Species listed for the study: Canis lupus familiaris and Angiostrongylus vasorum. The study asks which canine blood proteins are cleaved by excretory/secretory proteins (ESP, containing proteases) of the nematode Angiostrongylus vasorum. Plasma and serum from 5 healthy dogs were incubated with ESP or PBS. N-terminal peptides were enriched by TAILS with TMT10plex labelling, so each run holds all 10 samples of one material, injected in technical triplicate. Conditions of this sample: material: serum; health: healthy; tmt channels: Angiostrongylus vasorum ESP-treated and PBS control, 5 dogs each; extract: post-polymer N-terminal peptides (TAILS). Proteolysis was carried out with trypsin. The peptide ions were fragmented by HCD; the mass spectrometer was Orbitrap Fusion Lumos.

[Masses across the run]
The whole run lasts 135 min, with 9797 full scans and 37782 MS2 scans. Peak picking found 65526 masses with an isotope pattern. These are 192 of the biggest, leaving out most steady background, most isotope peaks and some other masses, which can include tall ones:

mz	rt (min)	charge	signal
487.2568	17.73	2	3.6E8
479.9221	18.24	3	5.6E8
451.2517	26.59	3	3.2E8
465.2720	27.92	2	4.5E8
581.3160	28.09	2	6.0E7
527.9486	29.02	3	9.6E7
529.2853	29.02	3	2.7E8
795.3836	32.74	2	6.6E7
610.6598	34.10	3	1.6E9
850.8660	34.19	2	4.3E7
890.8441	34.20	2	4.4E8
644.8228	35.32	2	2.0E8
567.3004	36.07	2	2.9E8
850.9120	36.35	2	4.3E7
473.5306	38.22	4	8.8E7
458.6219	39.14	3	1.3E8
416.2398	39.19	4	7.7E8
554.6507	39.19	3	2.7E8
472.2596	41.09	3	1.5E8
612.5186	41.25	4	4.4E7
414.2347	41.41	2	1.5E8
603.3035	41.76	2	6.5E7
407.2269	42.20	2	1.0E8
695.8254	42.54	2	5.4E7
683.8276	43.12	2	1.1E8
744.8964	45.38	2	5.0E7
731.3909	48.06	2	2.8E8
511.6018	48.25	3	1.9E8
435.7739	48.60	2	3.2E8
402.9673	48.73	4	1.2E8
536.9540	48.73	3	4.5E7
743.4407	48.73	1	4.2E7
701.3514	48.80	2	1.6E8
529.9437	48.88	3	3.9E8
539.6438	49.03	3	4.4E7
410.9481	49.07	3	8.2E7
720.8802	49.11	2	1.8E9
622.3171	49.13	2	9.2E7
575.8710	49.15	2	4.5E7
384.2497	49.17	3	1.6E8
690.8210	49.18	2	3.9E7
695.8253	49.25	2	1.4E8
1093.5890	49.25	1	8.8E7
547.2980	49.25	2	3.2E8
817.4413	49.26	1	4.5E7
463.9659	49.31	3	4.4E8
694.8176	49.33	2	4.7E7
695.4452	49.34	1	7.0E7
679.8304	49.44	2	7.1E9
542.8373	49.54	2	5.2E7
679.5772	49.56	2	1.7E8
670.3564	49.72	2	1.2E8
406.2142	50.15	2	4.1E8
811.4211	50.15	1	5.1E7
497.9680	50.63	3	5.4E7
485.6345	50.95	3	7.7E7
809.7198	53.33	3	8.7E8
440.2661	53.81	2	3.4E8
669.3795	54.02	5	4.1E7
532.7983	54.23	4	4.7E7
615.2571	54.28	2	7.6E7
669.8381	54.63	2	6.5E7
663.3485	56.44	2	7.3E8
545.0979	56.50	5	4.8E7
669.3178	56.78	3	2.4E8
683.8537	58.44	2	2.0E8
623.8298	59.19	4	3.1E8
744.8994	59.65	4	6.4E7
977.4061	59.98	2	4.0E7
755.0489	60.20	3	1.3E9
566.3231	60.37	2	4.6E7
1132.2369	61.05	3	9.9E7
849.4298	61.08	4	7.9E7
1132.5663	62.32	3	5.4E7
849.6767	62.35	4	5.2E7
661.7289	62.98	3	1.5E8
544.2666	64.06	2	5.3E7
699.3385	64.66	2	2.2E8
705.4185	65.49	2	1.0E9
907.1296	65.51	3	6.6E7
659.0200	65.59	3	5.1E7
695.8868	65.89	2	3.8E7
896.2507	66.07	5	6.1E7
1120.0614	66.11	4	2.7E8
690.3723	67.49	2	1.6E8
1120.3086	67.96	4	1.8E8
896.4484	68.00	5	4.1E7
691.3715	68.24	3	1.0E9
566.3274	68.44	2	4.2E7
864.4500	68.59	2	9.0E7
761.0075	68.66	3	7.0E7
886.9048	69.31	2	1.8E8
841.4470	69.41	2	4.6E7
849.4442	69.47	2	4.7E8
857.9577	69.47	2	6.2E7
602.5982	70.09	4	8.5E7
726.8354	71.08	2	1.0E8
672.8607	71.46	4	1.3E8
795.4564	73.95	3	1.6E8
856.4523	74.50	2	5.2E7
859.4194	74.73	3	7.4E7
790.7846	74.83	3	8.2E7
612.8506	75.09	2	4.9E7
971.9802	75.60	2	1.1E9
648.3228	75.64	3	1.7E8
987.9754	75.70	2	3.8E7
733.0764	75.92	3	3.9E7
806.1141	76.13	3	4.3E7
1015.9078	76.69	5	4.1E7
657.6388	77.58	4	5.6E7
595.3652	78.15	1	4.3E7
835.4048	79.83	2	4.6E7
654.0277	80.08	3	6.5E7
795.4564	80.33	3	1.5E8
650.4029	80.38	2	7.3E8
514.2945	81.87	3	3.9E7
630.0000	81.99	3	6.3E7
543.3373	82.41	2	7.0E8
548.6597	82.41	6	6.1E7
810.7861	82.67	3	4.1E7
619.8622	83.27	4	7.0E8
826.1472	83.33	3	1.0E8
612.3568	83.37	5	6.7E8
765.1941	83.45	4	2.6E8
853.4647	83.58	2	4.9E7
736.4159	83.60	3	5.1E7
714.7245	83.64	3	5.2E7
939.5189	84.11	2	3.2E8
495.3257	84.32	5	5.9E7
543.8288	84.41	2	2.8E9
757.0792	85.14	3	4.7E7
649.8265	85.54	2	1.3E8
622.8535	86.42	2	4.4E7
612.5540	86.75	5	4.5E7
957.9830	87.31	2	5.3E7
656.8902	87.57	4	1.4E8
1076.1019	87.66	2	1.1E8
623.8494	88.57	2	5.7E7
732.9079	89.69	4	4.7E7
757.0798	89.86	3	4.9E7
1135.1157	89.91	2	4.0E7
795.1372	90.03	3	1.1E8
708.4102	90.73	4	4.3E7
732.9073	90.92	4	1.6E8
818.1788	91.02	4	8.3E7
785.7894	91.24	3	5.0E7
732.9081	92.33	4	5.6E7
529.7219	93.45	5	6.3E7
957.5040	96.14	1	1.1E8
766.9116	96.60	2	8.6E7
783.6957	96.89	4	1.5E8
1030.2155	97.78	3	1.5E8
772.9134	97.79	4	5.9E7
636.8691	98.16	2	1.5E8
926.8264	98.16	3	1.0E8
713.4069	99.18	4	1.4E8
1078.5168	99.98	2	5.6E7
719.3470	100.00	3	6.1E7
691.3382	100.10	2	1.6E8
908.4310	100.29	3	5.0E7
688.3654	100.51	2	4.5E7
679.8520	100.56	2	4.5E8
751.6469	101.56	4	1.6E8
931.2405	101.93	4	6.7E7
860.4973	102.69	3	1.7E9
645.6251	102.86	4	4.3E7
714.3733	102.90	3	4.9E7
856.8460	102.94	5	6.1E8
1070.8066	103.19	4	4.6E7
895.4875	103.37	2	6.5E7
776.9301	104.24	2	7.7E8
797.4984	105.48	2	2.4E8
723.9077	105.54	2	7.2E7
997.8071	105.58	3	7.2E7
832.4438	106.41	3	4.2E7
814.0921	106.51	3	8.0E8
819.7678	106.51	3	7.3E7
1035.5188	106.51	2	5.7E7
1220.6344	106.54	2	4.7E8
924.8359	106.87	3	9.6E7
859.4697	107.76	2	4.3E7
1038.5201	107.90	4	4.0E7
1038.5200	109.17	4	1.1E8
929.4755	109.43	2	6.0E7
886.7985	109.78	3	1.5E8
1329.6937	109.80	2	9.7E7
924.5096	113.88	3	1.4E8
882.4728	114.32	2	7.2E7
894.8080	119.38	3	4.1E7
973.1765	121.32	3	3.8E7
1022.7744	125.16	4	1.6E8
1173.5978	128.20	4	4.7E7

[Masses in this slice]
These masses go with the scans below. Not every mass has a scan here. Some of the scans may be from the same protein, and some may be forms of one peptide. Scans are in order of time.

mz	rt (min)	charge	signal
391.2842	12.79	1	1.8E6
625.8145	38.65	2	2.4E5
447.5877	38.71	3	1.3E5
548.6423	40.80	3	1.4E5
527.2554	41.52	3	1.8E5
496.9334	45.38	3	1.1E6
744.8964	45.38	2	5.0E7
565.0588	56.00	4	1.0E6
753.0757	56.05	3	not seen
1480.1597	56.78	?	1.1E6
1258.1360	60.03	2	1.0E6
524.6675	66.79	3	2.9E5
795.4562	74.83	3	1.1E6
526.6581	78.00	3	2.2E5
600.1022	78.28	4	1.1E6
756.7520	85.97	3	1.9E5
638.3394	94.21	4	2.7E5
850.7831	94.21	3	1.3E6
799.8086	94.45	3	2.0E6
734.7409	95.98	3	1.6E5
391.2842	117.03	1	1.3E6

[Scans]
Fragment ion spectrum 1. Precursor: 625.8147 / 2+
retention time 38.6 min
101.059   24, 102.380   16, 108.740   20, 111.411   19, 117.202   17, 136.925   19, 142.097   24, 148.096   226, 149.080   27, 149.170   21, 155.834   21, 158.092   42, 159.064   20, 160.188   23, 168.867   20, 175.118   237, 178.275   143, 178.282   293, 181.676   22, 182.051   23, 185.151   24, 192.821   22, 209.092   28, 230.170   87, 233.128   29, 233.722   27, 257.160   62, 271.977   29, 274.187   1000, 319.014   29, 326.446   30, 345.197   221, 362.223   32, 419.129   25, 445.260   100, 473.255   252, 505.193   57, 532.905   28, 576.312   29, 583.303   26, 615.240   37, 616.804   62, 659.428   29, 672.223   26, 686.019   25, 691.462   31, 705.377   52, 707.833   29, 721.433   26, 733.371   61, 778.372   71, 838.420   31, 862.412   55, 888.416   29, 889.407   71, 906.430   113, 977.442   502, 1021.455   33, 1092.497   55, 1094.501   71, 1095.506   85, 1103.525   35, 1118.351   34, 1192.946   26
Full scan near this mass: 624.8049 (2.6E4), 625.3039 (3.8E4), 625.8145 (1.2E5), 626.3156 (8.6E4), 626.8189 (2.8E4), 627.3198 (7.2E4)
ID: (tmt)-DQPYEDVR
Assignment confidence: confident
Protein: glutathione transferase (ACOC_LOCUS12362, A0A0R3Q0C8, Angiostrongylus costaricensis)
Fragment matches: y2 at 274.187; b6 at 977.442; b2 at 473.255; y1 at 175.118; b1 at 345.197; y7 at 906.430; a2 at 445.260; cleaved tag at 230.170; y6 at 778.372; y7-17 at 889.407; precursor-18(2+) at 616.804; y2-17 at 257.160; b4 at 733.371; int PYED at 505.193; b5 at 862.412; a4 at 705.377; y1-17 at 158.092; y7-18 at 888.416

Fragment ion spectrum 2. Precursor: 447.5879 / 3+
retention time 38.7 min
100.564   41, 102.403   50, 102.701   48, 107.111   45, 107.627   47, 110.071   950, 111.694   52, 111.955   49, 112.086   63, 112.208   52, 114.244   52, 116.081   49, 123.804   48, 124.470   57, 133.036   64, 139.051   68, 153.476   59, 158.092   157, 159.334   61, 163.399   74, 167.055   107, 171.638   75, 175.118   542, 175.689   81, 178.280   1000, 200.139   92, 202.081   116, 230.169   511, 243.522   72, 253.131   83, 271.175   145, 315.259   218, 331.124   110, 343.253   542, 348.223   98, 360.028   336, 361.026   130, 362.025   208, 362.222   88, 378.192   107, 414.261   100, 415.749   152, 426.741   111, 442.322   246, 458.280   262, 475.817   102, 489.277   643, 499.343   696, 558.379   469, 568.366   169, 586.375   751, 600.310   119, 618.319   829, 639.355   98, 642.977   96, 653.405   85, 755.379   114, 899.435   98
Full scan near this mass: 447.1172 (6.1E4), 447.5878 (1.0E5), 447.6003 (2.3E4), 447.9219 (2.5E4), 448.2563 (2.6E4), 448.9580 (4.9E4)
ID: (tmt)-LVGSHESNIR
Assignment confidence: confident
Protein: Fibrinogen gamma chain (FGG, A0A8P0TNR1, Canis lupus)
Fragment matches: Imm-H at 110.071; y5 at 618.319; b4 at 586.375; b3 at 499.343; y4 at 489.277; y1 at 175.118; b1 at 343.253; cleaved tag at 230.169; a4 at 558.379; b2 at 442.322; a1 at 315.259; b4-18 at 568.366; y1-17 at 158.092; y2-17 at 271.175; y5-18 at 600.310; int SN at 202.081; y6 at 755.379; b6(2+) at 426.741; int ESN at 331.124; y6(2+) at 378.192; y8 at 899.435; b5(2+) at 362.222; Imm-R-17 at 112.086

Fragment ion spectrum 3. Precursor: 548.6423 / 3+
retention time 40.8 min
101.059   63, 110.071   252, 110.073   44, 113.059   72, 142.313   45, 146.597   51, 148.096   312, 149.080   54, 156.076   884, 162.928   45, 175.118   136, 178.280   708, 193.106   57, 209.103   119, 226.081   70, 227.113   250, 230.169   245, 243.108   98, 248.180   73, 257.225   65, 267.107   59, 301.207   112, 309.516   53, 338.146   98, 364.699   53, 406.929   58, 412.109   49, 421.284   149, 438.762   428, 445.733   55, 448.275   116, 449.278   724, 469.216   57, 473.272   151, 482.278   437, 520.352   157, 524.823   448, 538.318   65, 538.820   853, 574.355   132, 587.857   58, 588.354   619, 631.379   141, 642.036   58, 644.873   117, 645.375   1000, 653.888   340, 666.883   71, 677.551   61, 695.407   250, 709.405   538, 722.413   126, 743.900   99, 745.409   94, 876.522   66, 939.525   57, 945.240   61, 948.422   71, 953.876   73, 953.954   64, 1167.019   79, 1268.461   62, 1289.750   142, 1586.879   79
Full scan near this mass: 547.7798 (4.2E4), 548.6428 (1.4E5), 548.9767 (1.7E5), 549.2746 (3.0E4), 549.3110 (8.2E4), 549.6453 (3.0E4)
ID: (tmt)-SSK(tmt)DSLVNQAH
Assignment confidence: confident
Protein: Apolipoprotein C-IV (APOC4, A0A8C0M367, Canis lupus)
Fragment matches: b8(2+) at 645.375; y1 at 156.076; b6(2+) at 538.820; b7(2+) at 588.354; b9(2+) at 709.405; b5(2+) at 482.278; b4(2+) at 438.762; Imm-H at 110.071; y2 at 227.113; cleaved tag at 230.169; b5-18(2+) at 473.272; b8 at 1289.750; y2-18 at 209.103; int NQ at 243.108; y3-17 at 338.146; b4 at 876.522; y4 at 469.216

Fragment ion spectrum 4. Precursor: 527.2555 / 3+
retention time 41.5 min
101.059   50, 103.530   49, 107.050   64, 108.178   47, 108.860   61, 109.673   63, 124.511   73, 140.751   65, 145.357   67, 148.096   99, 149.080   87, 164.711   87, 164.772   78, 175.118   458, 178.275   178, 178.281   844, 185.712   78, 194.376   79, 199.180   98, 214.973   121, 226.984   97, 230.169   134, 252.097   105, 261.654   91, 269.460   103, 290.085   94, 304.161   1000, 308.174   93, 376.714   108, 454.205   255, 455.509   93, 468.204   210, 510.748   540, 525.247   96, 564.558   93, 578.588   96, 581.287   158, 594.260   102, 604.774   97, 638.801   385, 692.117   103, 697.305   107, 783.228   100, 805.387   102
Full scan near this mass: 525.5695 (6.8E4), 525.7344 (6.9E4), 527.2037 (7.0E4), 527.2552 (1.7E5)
ID: (tmt)-RDNC(cam)C(cam)ILDER
Assignment confidence: confident
Protein: Fibrinogen gamma chain (FGG, A0A8P0TNR1, Canis lupus)
Fragment matches: y2 at 304.161; y1 at 175.118; b8(2+) at 638.801; b5(2+) at 468.204; b7(2+) at 581.287; cleaved tag at 230.169; y6 at 805.387; b3(2+) at 308.174

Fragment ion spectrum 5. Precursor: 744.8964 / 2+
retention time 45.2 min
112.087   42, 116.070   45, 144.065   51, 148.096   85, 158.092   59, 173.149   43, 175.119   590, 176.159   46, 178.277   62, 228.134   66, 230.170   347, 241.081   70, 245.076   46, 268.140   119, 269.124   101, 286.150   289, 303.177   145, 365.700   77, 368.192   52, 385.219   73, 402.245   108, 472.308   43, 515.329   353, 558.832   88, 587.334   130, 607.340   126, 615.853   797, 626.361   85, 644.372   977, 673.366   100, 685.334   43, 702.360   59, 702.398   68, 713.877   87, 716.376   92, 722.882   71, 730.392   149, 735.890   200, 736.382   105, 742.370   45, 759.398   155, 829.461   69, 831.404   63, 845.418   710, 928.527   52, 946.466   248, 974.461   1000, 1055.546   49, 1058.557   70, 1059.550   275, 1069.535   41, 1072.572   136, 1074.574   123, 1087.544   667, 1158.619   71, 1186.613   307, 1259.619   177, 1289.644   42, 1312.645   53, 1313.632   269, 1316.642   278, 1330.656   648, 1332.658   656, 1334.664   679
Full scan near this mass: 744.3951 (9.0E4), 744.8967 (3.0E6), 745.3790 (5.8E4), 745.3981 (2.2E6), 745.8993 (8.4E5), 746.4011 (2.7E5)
ID: (ac)-TDNK(tmt)DELVQR
Assignment confidence: confident
Protein: 14-3-3 protein (G0YXZ2, Angiostrongylus cantonensis)
Fragment matches: b6 at 974.461; y5 at 644.372; y8(2+) at 615.853; b5 at 845.418; b7 at 1087.544; y1 at 175.119; y4 at 515.329; cleaved tag at 230.170; b8 at 1186.613; y2-17 at 286.150; a7 at 1059.550; a6 at 946.466; precursor-18(2+) at 735.890; y6 at 759.398; b4 at 730.392; y2 at 303.177; int DNK(tmt) at 587.334; y8-17(2+) at 607.340; y3 at 402.245; precursor-17(2+) at 736.382; y9(2+) at 673.366; int NK(tmt)DE at 716.376; y7(2+) at 558.832; y5-18 at 626.361; y3-17 at 385.219; a8 at 1158.619; b2-18 at 241.081; a4 at 702.398; int VQ at 228.134; y1-17 at 158.092; int DNK(tmt)D at 702.360; b1 at 144.065; int DE at 245.076; y6-17 at 742.370; a1 at 116.070; int NK(tmt) at 472.308; Imm-R-17 at 112.087; b7-18 at 1069.535

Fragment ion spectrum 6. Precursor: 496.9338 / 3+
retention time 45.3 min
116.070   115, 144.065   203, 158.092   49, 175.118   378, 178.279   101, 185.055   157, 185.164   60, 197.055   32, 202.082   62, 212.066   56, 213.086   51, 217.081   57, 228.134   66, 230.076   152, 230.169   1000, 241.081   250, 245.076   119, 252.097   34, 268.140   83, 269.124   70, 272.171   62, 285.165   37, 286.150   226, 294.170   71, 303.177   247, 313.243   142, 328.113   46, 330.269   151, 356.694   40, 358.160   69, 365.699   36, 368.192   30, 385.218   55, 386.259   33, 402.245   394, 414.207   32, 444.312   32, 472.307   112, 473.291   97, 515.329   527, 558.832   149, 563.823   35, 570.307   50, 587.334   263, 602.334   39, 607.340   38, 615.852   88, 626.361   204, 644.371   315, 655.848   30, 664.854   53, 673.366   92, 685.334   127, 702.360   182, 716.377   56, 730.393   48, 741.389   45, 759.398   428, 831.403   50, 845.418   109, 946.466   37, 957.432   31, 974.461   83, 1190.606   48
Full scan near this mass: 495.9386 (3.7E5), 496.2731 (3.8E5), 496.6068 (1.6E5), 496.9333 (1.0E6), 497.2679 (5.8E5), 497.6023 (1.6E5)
Same neutral mass as scan 5, at another charge and at about the same time. Recurring here: scan 5's y2, y3, y4, y5, y6, y7(2+), y8(2+) and y9(2+).
ID: (ac)-TDNK(tmt)DELVQR
Assignment confidence: confident
Protein: 14-3-3 protein (G0YXZ2, Angiostrongylus cantonensis)
Fragment matches: cleaved tag at 230.169; y4 at 515.329; y6 at 759.398; y3 at 402.245; y1 at 175.118; y5 at 644.371; int DNK(tmt) at 587.334; b2-18 at 241.081; y2 at 303.177; y2-17 at 286.150; y5-18 at 626.361; b1 at 144.065; int DNK(tmt)D at 702.360; int DN at 230.076; y7(2+) at 558.832; int DE at 245.076; a1 at 116.070; int NK(tmt) at 472.307; b5 at 845.418; int K(tmt)D at 473.291; y9(2+) at 673.366; y8(2+) at 615.852; b6 at 974.461; int DEL at 358.160; int VQ at 228.134; int DN-28 at 202.082; int DE-28 at 217.081; int NK(tmt)DE at 716.377; y3-17 at 385.218; y9-17(2+) at 664.854; y1-17 at 158.092; b4 at 730.393; y6-18 at 741.389; b4-18(2+) at 356.694; int K(tmt)DE at 602.334; y8-17(2+) at 607.340; y2-18 at 285.165; a6 at 946.466; b4(2+) at 365.699; int NK(tmt)-28 at 444.312; b5-18(2+) at 414.207; b6-17 at 957.432

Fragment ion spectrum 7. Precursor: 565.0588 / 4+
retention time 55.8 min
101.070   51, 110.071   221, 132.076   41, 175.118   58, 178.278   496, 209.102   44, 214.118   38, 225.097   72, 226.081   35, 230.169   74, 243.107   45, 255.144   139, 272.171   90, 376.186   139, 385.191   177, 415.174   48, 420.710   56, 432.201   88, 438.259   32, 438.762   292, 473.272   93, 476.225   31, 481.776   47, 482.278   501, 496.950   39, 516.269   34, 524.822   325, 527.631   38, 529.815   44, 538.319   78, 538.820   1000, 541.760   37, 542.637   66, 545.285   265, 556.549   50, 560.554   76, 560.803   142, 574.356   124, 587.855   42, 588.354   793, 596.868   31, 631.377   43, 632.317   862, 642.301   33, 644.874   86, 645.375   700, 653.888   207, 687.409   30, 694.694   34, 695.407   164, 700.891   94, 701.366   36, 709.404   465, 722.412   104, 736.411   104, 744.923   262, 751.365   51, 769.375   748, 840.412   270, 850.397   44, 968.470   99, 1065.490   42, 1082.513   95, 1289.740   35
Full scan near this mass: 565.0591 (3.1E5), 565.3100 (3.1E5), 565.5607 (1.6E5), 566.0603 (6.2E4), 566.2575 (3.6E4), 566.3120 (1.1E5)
Against scan 3, the neutral mass is about 613.30 Da heavier. Recurring here: scan 3's b4(2+), b5(2+), b6(2+), b7(2+), b8, b8(2+) and b9(2+). Shifted by that mass: that scan's y1 to 769.375 (y6 here), y2 to 840.412 (y7 here), y4 to 1082.513 (y9 here).
ID: (tmt)-SSK(tmt)DSLVNQAHSLC(cam)PR
Assignment confidence: confident
Protein: Apolipoprotein C-IV (APOC4, A0A8C0M367, Canis lupus)
Fragment matches: b6(2+) at 538.820; y5 at 632.317; b7(2+) at 588.354; y6 at 769.375; b8(2+) at 645.375; b5(2+) at 482.278; b9(2+) at 709.404; b4(2+) at 438.762; y7 at 840.412; y4 at 545.285; b10(2+) at 744.923; Imm-H at 110.071; y6(2+) at 385.191; precursor-17(4+) at 560.803; y2-17 at 255.144; y6-18(2+) at 376.186; b10-17(2+) at 736.411; y8 at 968.470; y9 at 1082.513; b9-17(2+) at 700.891; b5-18(2+) at 473.272; y2 at 272.171; y3 at 432.201; precursor-18(4+) at 560.554; cleaved tag at 230.169; int HS at 225.097; b11(3+) at 542.637; y1 at 175.118; y7(2+) at 420.710; y6-18 at 751.365; Imm-Q at 101.070; y3-17 at 415.174; int NQ at 243.107; int AH at 209.102; b6-18(2+) at 529.815; y9-17 at 1065.490; int VN at 214.118; y9(2+) at 541.760; b8 at 1289.740; y8-17(2+) at 476.225

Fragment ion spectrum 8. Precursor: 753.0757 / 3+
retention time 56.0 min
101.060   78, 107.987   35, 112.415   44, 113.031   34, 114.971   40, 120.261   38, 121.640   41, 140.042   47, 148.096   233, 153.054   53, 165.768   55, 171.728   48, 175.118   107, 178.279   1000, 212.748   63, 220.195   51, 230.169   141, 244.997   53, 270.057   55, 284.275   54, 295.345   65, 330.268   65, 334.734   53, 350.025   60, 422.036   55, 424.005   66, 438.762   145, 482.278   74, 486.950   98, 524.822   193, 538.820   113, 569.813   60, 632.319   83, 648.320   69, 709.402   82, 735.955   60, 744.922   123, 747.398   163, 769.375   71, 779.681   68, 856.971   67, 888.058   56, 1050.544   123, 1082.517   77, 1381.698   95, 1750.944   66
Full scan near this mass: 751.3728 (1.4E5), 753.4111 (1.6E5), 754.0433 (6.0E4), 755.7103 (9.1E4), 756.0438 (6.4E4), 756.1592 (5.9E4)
The same neutral mass as scan 7, in a different charge state and at about the same time. Shared peaks include scan 7's b5(2+), b6(2+), b9(2+), b10(2+), y1, y5, y6 and y9.
ID: (tmt)-SSK(tmt)DSLVNQAHSLC(cam)PR
Assignment confidence: confident
Protein: Apolipoprotein C-IV (APOC4, A0A8C0M367, Canis lupus)
Fragment matches: precursor-17(3+) at 747.398; b4(2+) at 438.762; cleaved tag at 230.169; b10(2+) at 744.922; b6(2+) at 538.820; y1 at 175.118; y12 at 1381.698; y5 at 632.319; b9(2+) at 709.402; y9 at 1082.517; b5(2+) at 482.278; y6 at 769.375; b12(2+) at 856.971

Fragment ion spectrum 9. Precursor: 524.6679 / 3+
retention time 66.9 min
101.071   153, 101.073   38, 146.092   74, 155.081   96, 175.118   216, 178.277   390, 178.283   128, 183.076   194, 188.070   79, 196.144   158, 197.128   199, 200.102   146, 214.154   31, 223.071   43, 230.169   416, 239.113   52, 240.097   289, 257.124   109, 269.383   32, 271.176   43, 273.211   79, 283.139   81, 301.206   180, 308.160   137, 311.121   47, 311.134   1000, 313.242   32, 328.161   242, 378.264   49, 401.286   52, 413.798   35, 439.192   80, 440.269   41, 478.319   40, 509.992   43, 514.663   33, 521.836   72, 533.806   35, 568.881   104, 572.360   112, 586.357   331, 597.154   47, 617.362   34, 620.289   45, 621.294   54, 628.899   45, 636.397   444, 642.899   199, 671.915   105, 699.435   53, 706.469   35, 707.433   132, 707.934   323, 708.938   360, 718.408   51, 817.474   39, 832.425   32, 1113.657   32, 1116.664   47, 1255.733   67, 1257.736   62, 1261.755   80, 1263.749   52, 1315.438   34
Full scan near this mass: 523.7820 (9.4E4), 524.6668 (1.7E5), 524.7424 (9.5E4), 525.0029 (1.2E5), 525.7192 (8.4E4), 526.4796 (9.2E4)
ID: (tmt)-APK(tmt)VTSELLR
Assignment confidence: confident
Protein: Xaa-Pro aminopeptidase 1 (XPNPEP1, A0A8C0T2Q2, Canis lupus)
Fragment matches: y9(2+) at 636.397; cleaved tag at 230.169; b7(2+) at 586.357; y1 at 175.118; b8(2+) at 642.899; b1 at 301.206; a1 at 273.211; b6(2+) at 521.836; b9(2+) at 699.435; y3 at 401.286; y6 at 718.408; b3(2+) at 378.264; y2-17 at 271.176; b5(2+) at 478.319; y7 at 817.474; y5 at 617.362

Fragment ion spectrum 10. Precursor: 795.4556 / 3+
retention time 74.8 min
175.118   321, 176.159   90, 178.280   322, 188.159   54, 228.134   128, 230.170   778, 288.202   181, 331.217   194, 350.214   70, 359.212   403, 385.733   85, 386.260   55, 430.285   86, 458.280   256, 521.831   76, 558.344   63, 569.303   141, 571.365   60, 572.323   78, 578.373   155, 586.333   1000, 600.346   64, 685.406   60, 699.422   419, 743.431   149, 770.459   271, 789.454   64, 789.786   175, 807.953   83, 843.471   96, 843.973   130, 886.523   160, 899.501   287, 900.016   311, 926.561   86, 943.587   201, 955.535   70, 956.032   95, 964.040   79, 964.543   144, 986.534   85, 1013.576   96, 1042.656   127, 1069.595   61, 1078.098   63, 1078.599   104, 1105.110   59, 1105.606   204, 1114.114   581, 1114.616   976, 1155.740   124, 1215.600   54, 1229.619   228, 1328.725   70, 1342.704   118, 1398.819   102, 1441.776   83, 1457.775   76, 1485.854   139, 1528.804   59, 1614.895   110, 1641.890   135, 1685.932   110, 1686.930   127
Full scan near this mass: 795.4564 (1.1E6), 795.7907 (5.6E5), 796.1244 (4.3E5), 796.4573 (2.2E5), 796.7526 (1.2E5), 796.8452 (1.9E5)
ID: (tmt)-EVQLAESGGELVK(tmt)PGGSLR
Assignment confidence: leaning
Fragment matches: b3 at 586.333; cleaved tag at 230.170; b4 at 699.422; b1 at 359.212; y1 at 175.118; b13(2+) at 900.016; b6 at 899.501; b5 at 770.459; b2 at 458.280; b10 at 1229.619; y7 at 943.587; a1 at 331.217; y2 at 288.202; precursor-17(3+) at 789.786; y9(2+) at 578.373; y13(2+) at 743.431; y17(2+) M+1 at 964.543; y13 at 1485.854; y15(2+) M+1 at 843.973; int VQ at 228.134; y8 at 1042.656; y15 M+1 at 1686.930; y9 at 1155.740; b11 at 1342.704; y15 at 1685.932; y14 at 1614.895; y12 at 1398.819; y15(2+) at 843.471; y18(2+) at 1013.576; y17-17(2+) M+1 at 956.032; y7-17 at 926.561; a2 at 430.285; b7 at 986.534; b12 at 1441.776; y14(2+) at 807.953; y17(2+) at 964.040; y8(2+) at 521.831; y17-17(2+) at 955.535; precursor-18(3+) at 789.454; y16(3+) at 600.346; a3 at 558.344

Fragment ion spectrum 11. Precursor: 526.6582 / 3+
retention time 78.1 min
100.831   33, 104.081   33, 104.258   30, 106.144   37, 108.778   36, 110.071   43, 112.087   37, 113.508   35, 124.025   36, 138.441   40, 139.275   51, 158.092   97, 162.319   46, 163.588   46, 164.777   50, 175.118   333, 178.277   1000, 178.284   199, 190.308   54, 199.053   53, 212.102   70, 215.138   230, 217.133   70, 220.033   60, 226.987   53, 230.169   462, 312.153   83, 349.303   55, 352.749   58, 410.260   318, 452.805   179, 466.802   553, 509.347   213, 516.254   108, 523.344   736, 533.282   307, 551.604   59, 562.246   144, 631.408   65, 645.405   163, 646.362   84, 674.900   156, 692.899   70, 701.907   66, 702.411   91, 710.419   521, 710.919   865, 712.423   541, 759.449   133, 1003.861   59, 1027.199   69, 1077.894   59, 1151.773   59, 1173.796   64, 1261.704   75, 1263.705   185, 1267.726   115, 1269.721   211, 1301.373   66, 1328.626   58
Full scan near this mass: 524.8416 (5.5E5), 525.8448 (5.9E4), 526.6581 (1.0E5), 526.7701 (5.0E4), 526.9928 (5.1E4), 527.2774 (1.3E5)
ID: (tmt)-TMK(tmt)IIPFNR
Assignment confidence: confident
Protein: Fibrinogen gamma chain (FGG, A0A8P0TNR1, Canis lupus)
Fragment matches: b5(2+) at 523.344; b4(2+) at 466.802; cleaved tag at 230.169; y1 at 175.118; b3(2+) at 410.260; y4 at 533.282; b7(2+) at 645.405; y6 at 759.449; y4-17 at 516.254; y1-17 at 158.092; y5 at 646.362; Imm-R-17 at 112.087

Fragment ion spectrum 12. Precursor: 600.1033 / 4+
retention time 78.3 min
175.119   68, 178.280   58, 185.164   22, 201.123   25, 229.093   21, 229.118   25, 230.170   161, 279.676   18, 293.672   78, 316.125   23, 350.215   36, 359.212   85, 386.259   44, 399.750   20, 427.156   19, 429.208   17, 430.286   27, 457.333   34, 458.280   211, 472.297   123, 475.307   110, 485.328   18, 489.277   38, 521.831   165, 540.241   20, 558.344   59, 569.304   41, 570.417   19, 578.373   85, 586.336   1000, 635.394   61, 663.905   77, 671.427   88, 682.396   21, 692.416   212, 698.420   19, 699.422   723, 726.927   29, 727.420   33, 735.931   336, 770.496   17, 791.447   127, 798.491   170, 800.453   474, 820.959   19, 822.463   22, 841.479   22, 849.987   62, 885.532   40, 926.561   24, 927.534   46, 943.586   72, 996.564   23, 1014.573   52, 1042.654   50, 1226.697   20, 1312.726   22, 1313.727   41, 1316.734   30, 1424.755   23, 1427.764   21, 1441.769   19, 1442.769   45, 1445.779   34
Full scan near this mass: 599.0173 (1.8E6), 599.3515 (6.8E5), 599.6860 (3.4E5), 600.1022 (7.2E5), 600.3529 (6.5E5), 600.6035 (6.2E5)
ID: (tmt)-EINLNN(deam)MK(tmt)RTPIPQIR with an M+1 precursor
Assignment confidence: doubtful
Competing matches: (tmt)-EINLNNMK(tmt)RTPIPQ(deam)IR with an M+1 precursor (doubtful); (tmt)-EINLN(deam)NMK(tmt)RTPIPQIR with an M+1 precursor (doubtful)
Protein: Tropomodulin (A0A0K0DLP2, Angiostrongylus cantonensis), if the peptide is right
Fragment matches, assuming the first: b3 at 586.336; b4 at 699.422; cleaved tag at 230.170; b2 at 472.297; a4 at 671.427; b1 at 359.212; y1 at 175.119; a3 at 558.344; b4-17 at 682.396

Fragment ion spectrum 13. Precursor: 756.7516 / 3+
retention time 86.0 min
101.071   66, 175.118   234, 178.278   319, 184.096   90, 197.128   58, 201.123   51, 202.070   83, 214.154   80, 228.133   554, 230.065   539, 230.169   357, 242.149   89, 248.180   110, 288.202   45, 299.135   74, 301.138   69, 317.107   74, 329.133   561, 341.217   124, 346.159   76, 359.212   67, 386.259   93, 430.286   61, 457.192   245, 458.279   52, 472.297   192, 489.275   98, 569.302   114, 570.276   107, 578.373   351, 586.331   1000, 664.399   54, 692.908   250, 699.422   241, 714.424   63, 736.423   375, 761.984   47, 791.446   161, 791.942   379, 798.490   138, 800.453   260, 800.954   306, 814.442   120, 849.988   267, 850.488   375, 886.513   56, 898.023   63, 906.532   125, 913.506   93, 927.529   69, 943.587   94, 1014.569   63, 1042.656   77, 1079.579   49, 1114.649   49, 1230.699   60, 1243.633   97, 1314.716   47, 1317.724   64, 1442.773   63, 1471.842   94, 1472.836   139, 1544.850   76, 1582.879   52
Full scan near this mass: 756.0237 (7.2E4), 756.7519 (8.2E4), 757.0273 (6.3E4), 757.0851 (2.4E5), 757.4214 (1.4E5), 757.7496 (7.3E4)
ID: (tmt)-EINLN(deam)NMK(succ)RTPIPQIR with an M+1 precursor
Assignment confidence: doubtful
Protein: Tropomodulin (A0A0K0DLP2, Angiostrongylus cantonensis), if the peptide is right
Fragment matches: b3 at 586.331; cleaved tag at 230.169; b4 at 699.422; y1 at 175.118; b2 at 472.297; b5 at 814.442; b1 at 359.212; Imm-Q at 101.071; y2 at 288.202

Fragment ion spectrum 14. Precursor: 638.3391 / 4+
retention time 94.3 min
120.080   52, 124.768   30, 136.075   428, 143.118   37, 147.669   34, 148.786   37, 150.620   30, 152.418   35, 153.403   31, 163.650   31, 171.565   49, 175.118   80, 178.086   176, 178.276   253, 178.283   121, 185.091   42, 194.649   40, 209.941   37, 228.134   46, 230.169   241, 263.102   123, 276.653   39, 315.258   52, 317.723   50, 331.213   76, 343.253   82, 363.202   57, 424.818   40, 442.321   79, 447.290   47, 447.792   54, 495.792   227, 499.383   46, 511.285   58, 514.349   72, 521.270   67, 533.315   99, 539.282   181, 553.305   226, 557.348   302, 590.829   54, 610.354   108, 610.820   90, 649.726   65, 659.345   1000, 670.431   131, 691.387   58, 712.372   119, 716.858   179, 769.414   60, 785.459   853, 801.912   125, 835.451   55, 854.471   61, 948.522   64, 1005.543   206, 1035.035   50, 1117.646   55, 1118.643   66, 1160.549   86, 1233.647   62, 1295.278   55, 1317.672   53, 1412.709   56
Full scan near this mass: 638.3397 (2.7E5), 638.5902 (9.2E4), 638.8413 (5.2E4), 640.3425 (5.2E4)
ID: (tmt)-IVDIDYGLDPDDTLDEK(tmt)R
Assignment confidence: confident
Protein: Transthyretin-like family protein (A0A0K0DMY2, Angiostrongylus cantonensis)
Fragment matches: y9(2+) at 659.345; b5 at 785.459; Imm-Y at 136.075; b3 at 557.348; cleaved tag at 230.169; y6(2+) at 495.792; y7(2+) at 553.305; b7 at 1005.543; y10(2+) at 716.858; b4 at 670.431; y12(2+) at 801.912; y8(2+) at 610.820; b1 at 343.253; y1 at 175.118; b2 at 442.321; y3(2+) at 331.213; b6 at 948.522; b9 at 1233.647; y9 at 1317.672; a1 at 315.258

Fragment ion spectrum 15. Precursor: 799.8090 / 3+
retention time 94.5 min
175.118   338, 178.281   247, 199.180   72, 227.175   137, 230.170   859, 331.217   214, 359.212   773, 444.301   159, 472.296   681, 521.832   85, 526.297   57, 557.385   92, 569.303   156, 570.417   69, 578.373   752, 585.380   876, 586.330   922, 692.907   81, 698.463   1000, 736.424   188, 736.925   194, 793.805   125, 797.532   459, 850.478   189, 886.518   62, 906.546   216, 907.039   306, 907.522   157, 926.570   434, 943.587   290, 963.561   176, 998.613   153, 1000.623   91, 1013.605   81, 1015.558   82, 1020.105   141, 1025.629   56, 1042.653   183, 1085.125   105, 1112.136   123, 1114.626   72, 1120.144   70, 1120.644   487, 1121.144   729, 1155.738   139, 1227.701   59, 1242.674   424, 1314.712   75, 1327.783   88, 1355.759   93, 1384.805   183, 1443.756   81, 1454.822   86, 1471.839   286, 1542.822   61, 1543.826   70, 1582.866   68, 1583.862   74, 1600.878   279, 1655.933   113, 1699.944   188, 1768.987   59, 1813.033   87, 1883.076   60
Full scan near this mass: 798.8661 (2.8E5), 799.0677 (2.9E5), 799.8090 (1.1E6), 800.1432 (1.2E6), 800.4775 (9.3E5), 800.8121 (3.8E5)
ID: (tmt)-EINLNNMK(tmt)RTPIPQIR with an M+2 precursor
Assignment confidence: leaning
Protein: Tropomodulin (A0A0K0DLP2, Angiostrongylus cantonensis), if the peptide is right
Fragment matches: cleaved tag at 230.170; b1 at 359.212; b2 at 472.296; y1 at 175.118; a1 at 331.217; a2 at 444.301; b10-17 at 1655.933; b12 at 1883.076

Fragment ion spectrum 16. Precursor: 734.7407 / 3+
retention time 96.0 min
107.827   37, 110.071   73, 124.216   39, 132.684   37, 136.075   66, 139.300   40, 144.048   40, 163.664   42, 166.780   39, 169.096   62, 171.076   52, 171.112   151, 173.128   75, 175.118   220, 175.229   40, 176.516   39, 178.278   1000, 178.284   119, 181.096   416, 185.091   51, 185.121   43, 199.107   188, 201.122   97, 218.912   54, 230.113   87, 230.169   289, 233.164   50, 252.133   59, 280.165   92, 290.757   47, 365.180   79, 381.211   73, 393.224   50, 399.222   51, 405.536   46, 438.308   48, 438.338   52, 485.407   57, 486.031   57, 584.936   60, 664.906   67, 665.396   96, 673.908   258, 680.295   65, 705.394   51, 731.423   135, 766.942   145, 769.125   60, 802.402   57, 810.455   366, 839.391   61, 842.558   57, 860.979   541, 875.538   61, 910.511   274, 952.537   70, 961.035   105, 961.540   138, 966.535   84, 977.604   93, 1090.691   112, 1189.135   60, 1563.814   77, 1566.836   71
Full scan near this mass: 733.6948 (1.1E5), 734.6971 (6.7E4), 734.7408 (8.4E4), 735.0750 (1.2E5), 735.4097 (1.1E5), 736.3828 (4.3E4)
ID: (ac)-AAPTVTSADQQLINK(tmt)FAR
Assignment confidence: confident
Protein: Prefoldin subunit 4 (A0A0K0DFC2, Angiostrongylus cantonensis)
Fragment matches: y13(2+) at 860.979; y12(2+) at 810.455; cleaved tag at 230.169; y14(2+) at 910.511; y9(2+) at 673.908; y1 at 175.118; y11(2+) at 766.942; y15(2+) M+1 at 961.540; y10(2+) at 731.423; y7 at 1090.691; y15(2+) at 961.035; y9-17(2+) at 665.396; y6 at 977.604; b4-18 at 365.180; b2 at 185.091; int PTVT at 399.222; y3 at 393.224

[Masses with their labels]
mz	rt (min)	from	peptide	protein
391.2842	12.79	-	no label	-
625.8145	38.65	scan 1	(tmt)-DQPYEDVR	glutathione transferase (A0A0R3Q0C8)
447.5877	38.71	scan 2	(tmt)-LVGSHESNIR	FGG
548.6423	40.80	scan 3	(tmt)-SSK(tmt)DSLVNQAH	APOC4
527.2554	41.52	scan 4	(tmt)-RDNC(cam)C(cam)ILDER	FGG
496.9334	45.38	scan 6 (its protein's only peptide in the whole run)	(ac)-TDNK(tmt)DELVQR	14-3-3 protein (G0YXZ2) (rests on one peptide)
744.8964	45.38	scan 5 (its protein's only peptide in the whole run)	(ac)-TDNK(tmt)DELVQR	14-3-3 protein (G0YXZ2) (rests on one peptide)
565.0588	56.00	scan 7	(tmt)-SSK(tmt)DSLVNQAHSLC(cam)PR	APOC4
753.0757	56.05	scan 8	(tmt)-SSK(tmt)DSLVNQAHSLC(cam)PR	APOC4
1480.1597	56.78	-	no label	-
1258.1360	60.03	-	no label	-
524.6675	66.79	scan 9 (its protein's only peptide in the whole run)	(tmt)-APK(tmt)VTSELLR	XPNPEP1 (rests on one peptide)
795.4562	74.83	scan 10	(tmt)-EVQLAESGGELVK(tmt)PGGSLR (uncertain)	-
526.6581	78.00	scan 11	(tmt)-TMK(tmt)IIPFNR	FGG
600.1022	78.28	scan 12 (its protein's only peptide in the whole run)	(tmt)-EINLNN(deam)MK(tmt)RTPIPQIR with an M+1 precursor (only a guess)	Tropomodulin (A0A0K0DLP2), if the peptide is right (rests on one peptide)
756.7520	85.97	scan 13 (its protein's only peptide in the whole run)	(tmt)-EINLN(deam)NMK(succ)RTPIPQIR with an M+1 precursor (only a guess)	Tropomodulin (A0A0K0DLP2), if the peptide is right (rests on one peptide)
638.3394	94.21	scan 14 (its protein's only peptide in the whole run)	(tmt)-IVDIDYGLDPDDTLDEK(tmt)R	Transthyretin-like family protein (A0A0K0DMY2) (rests on one peptide)
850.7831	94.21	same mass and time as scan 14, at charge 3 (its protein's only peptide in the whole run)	(tmt)-IVDIDYGLDPDDTLDEK(tmt)R	Transthyretin-like family protein (A0A0K0DMY2) (rests on one peptide)
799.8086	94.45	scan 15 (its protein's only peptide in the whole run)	(tmt)-EINLNNMK(tmt)RTPIPQIR with an M+2 precursor (uncertain)	Tropomodulin (A0A0K0DLP2), if the peptide is right (rests on one peptide)
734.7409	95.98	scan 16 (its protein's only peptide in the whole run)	(ac)-AAPTVTSADQQLINK(tmt)FAR	Prefoldin subunit 4 (A0A0K0DFC2) (rests on one peptide)
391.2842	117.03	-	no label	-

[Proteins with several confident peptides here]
- Scans 2, 4 and 11: 3 peptides of Fibrinogen gamma chain (FGG, A0A8P0TNR1, Canis lupus). These scans cover residues 31-40, 125-134 and 409-417 of its 445 residues.
- Scans 3, 7 and 8: 2 peptides of Apolipoprotein C-IV (APOC4, A0A8C0M367, Canis lupus). These scans cover residues 99-114 of its 122 residues.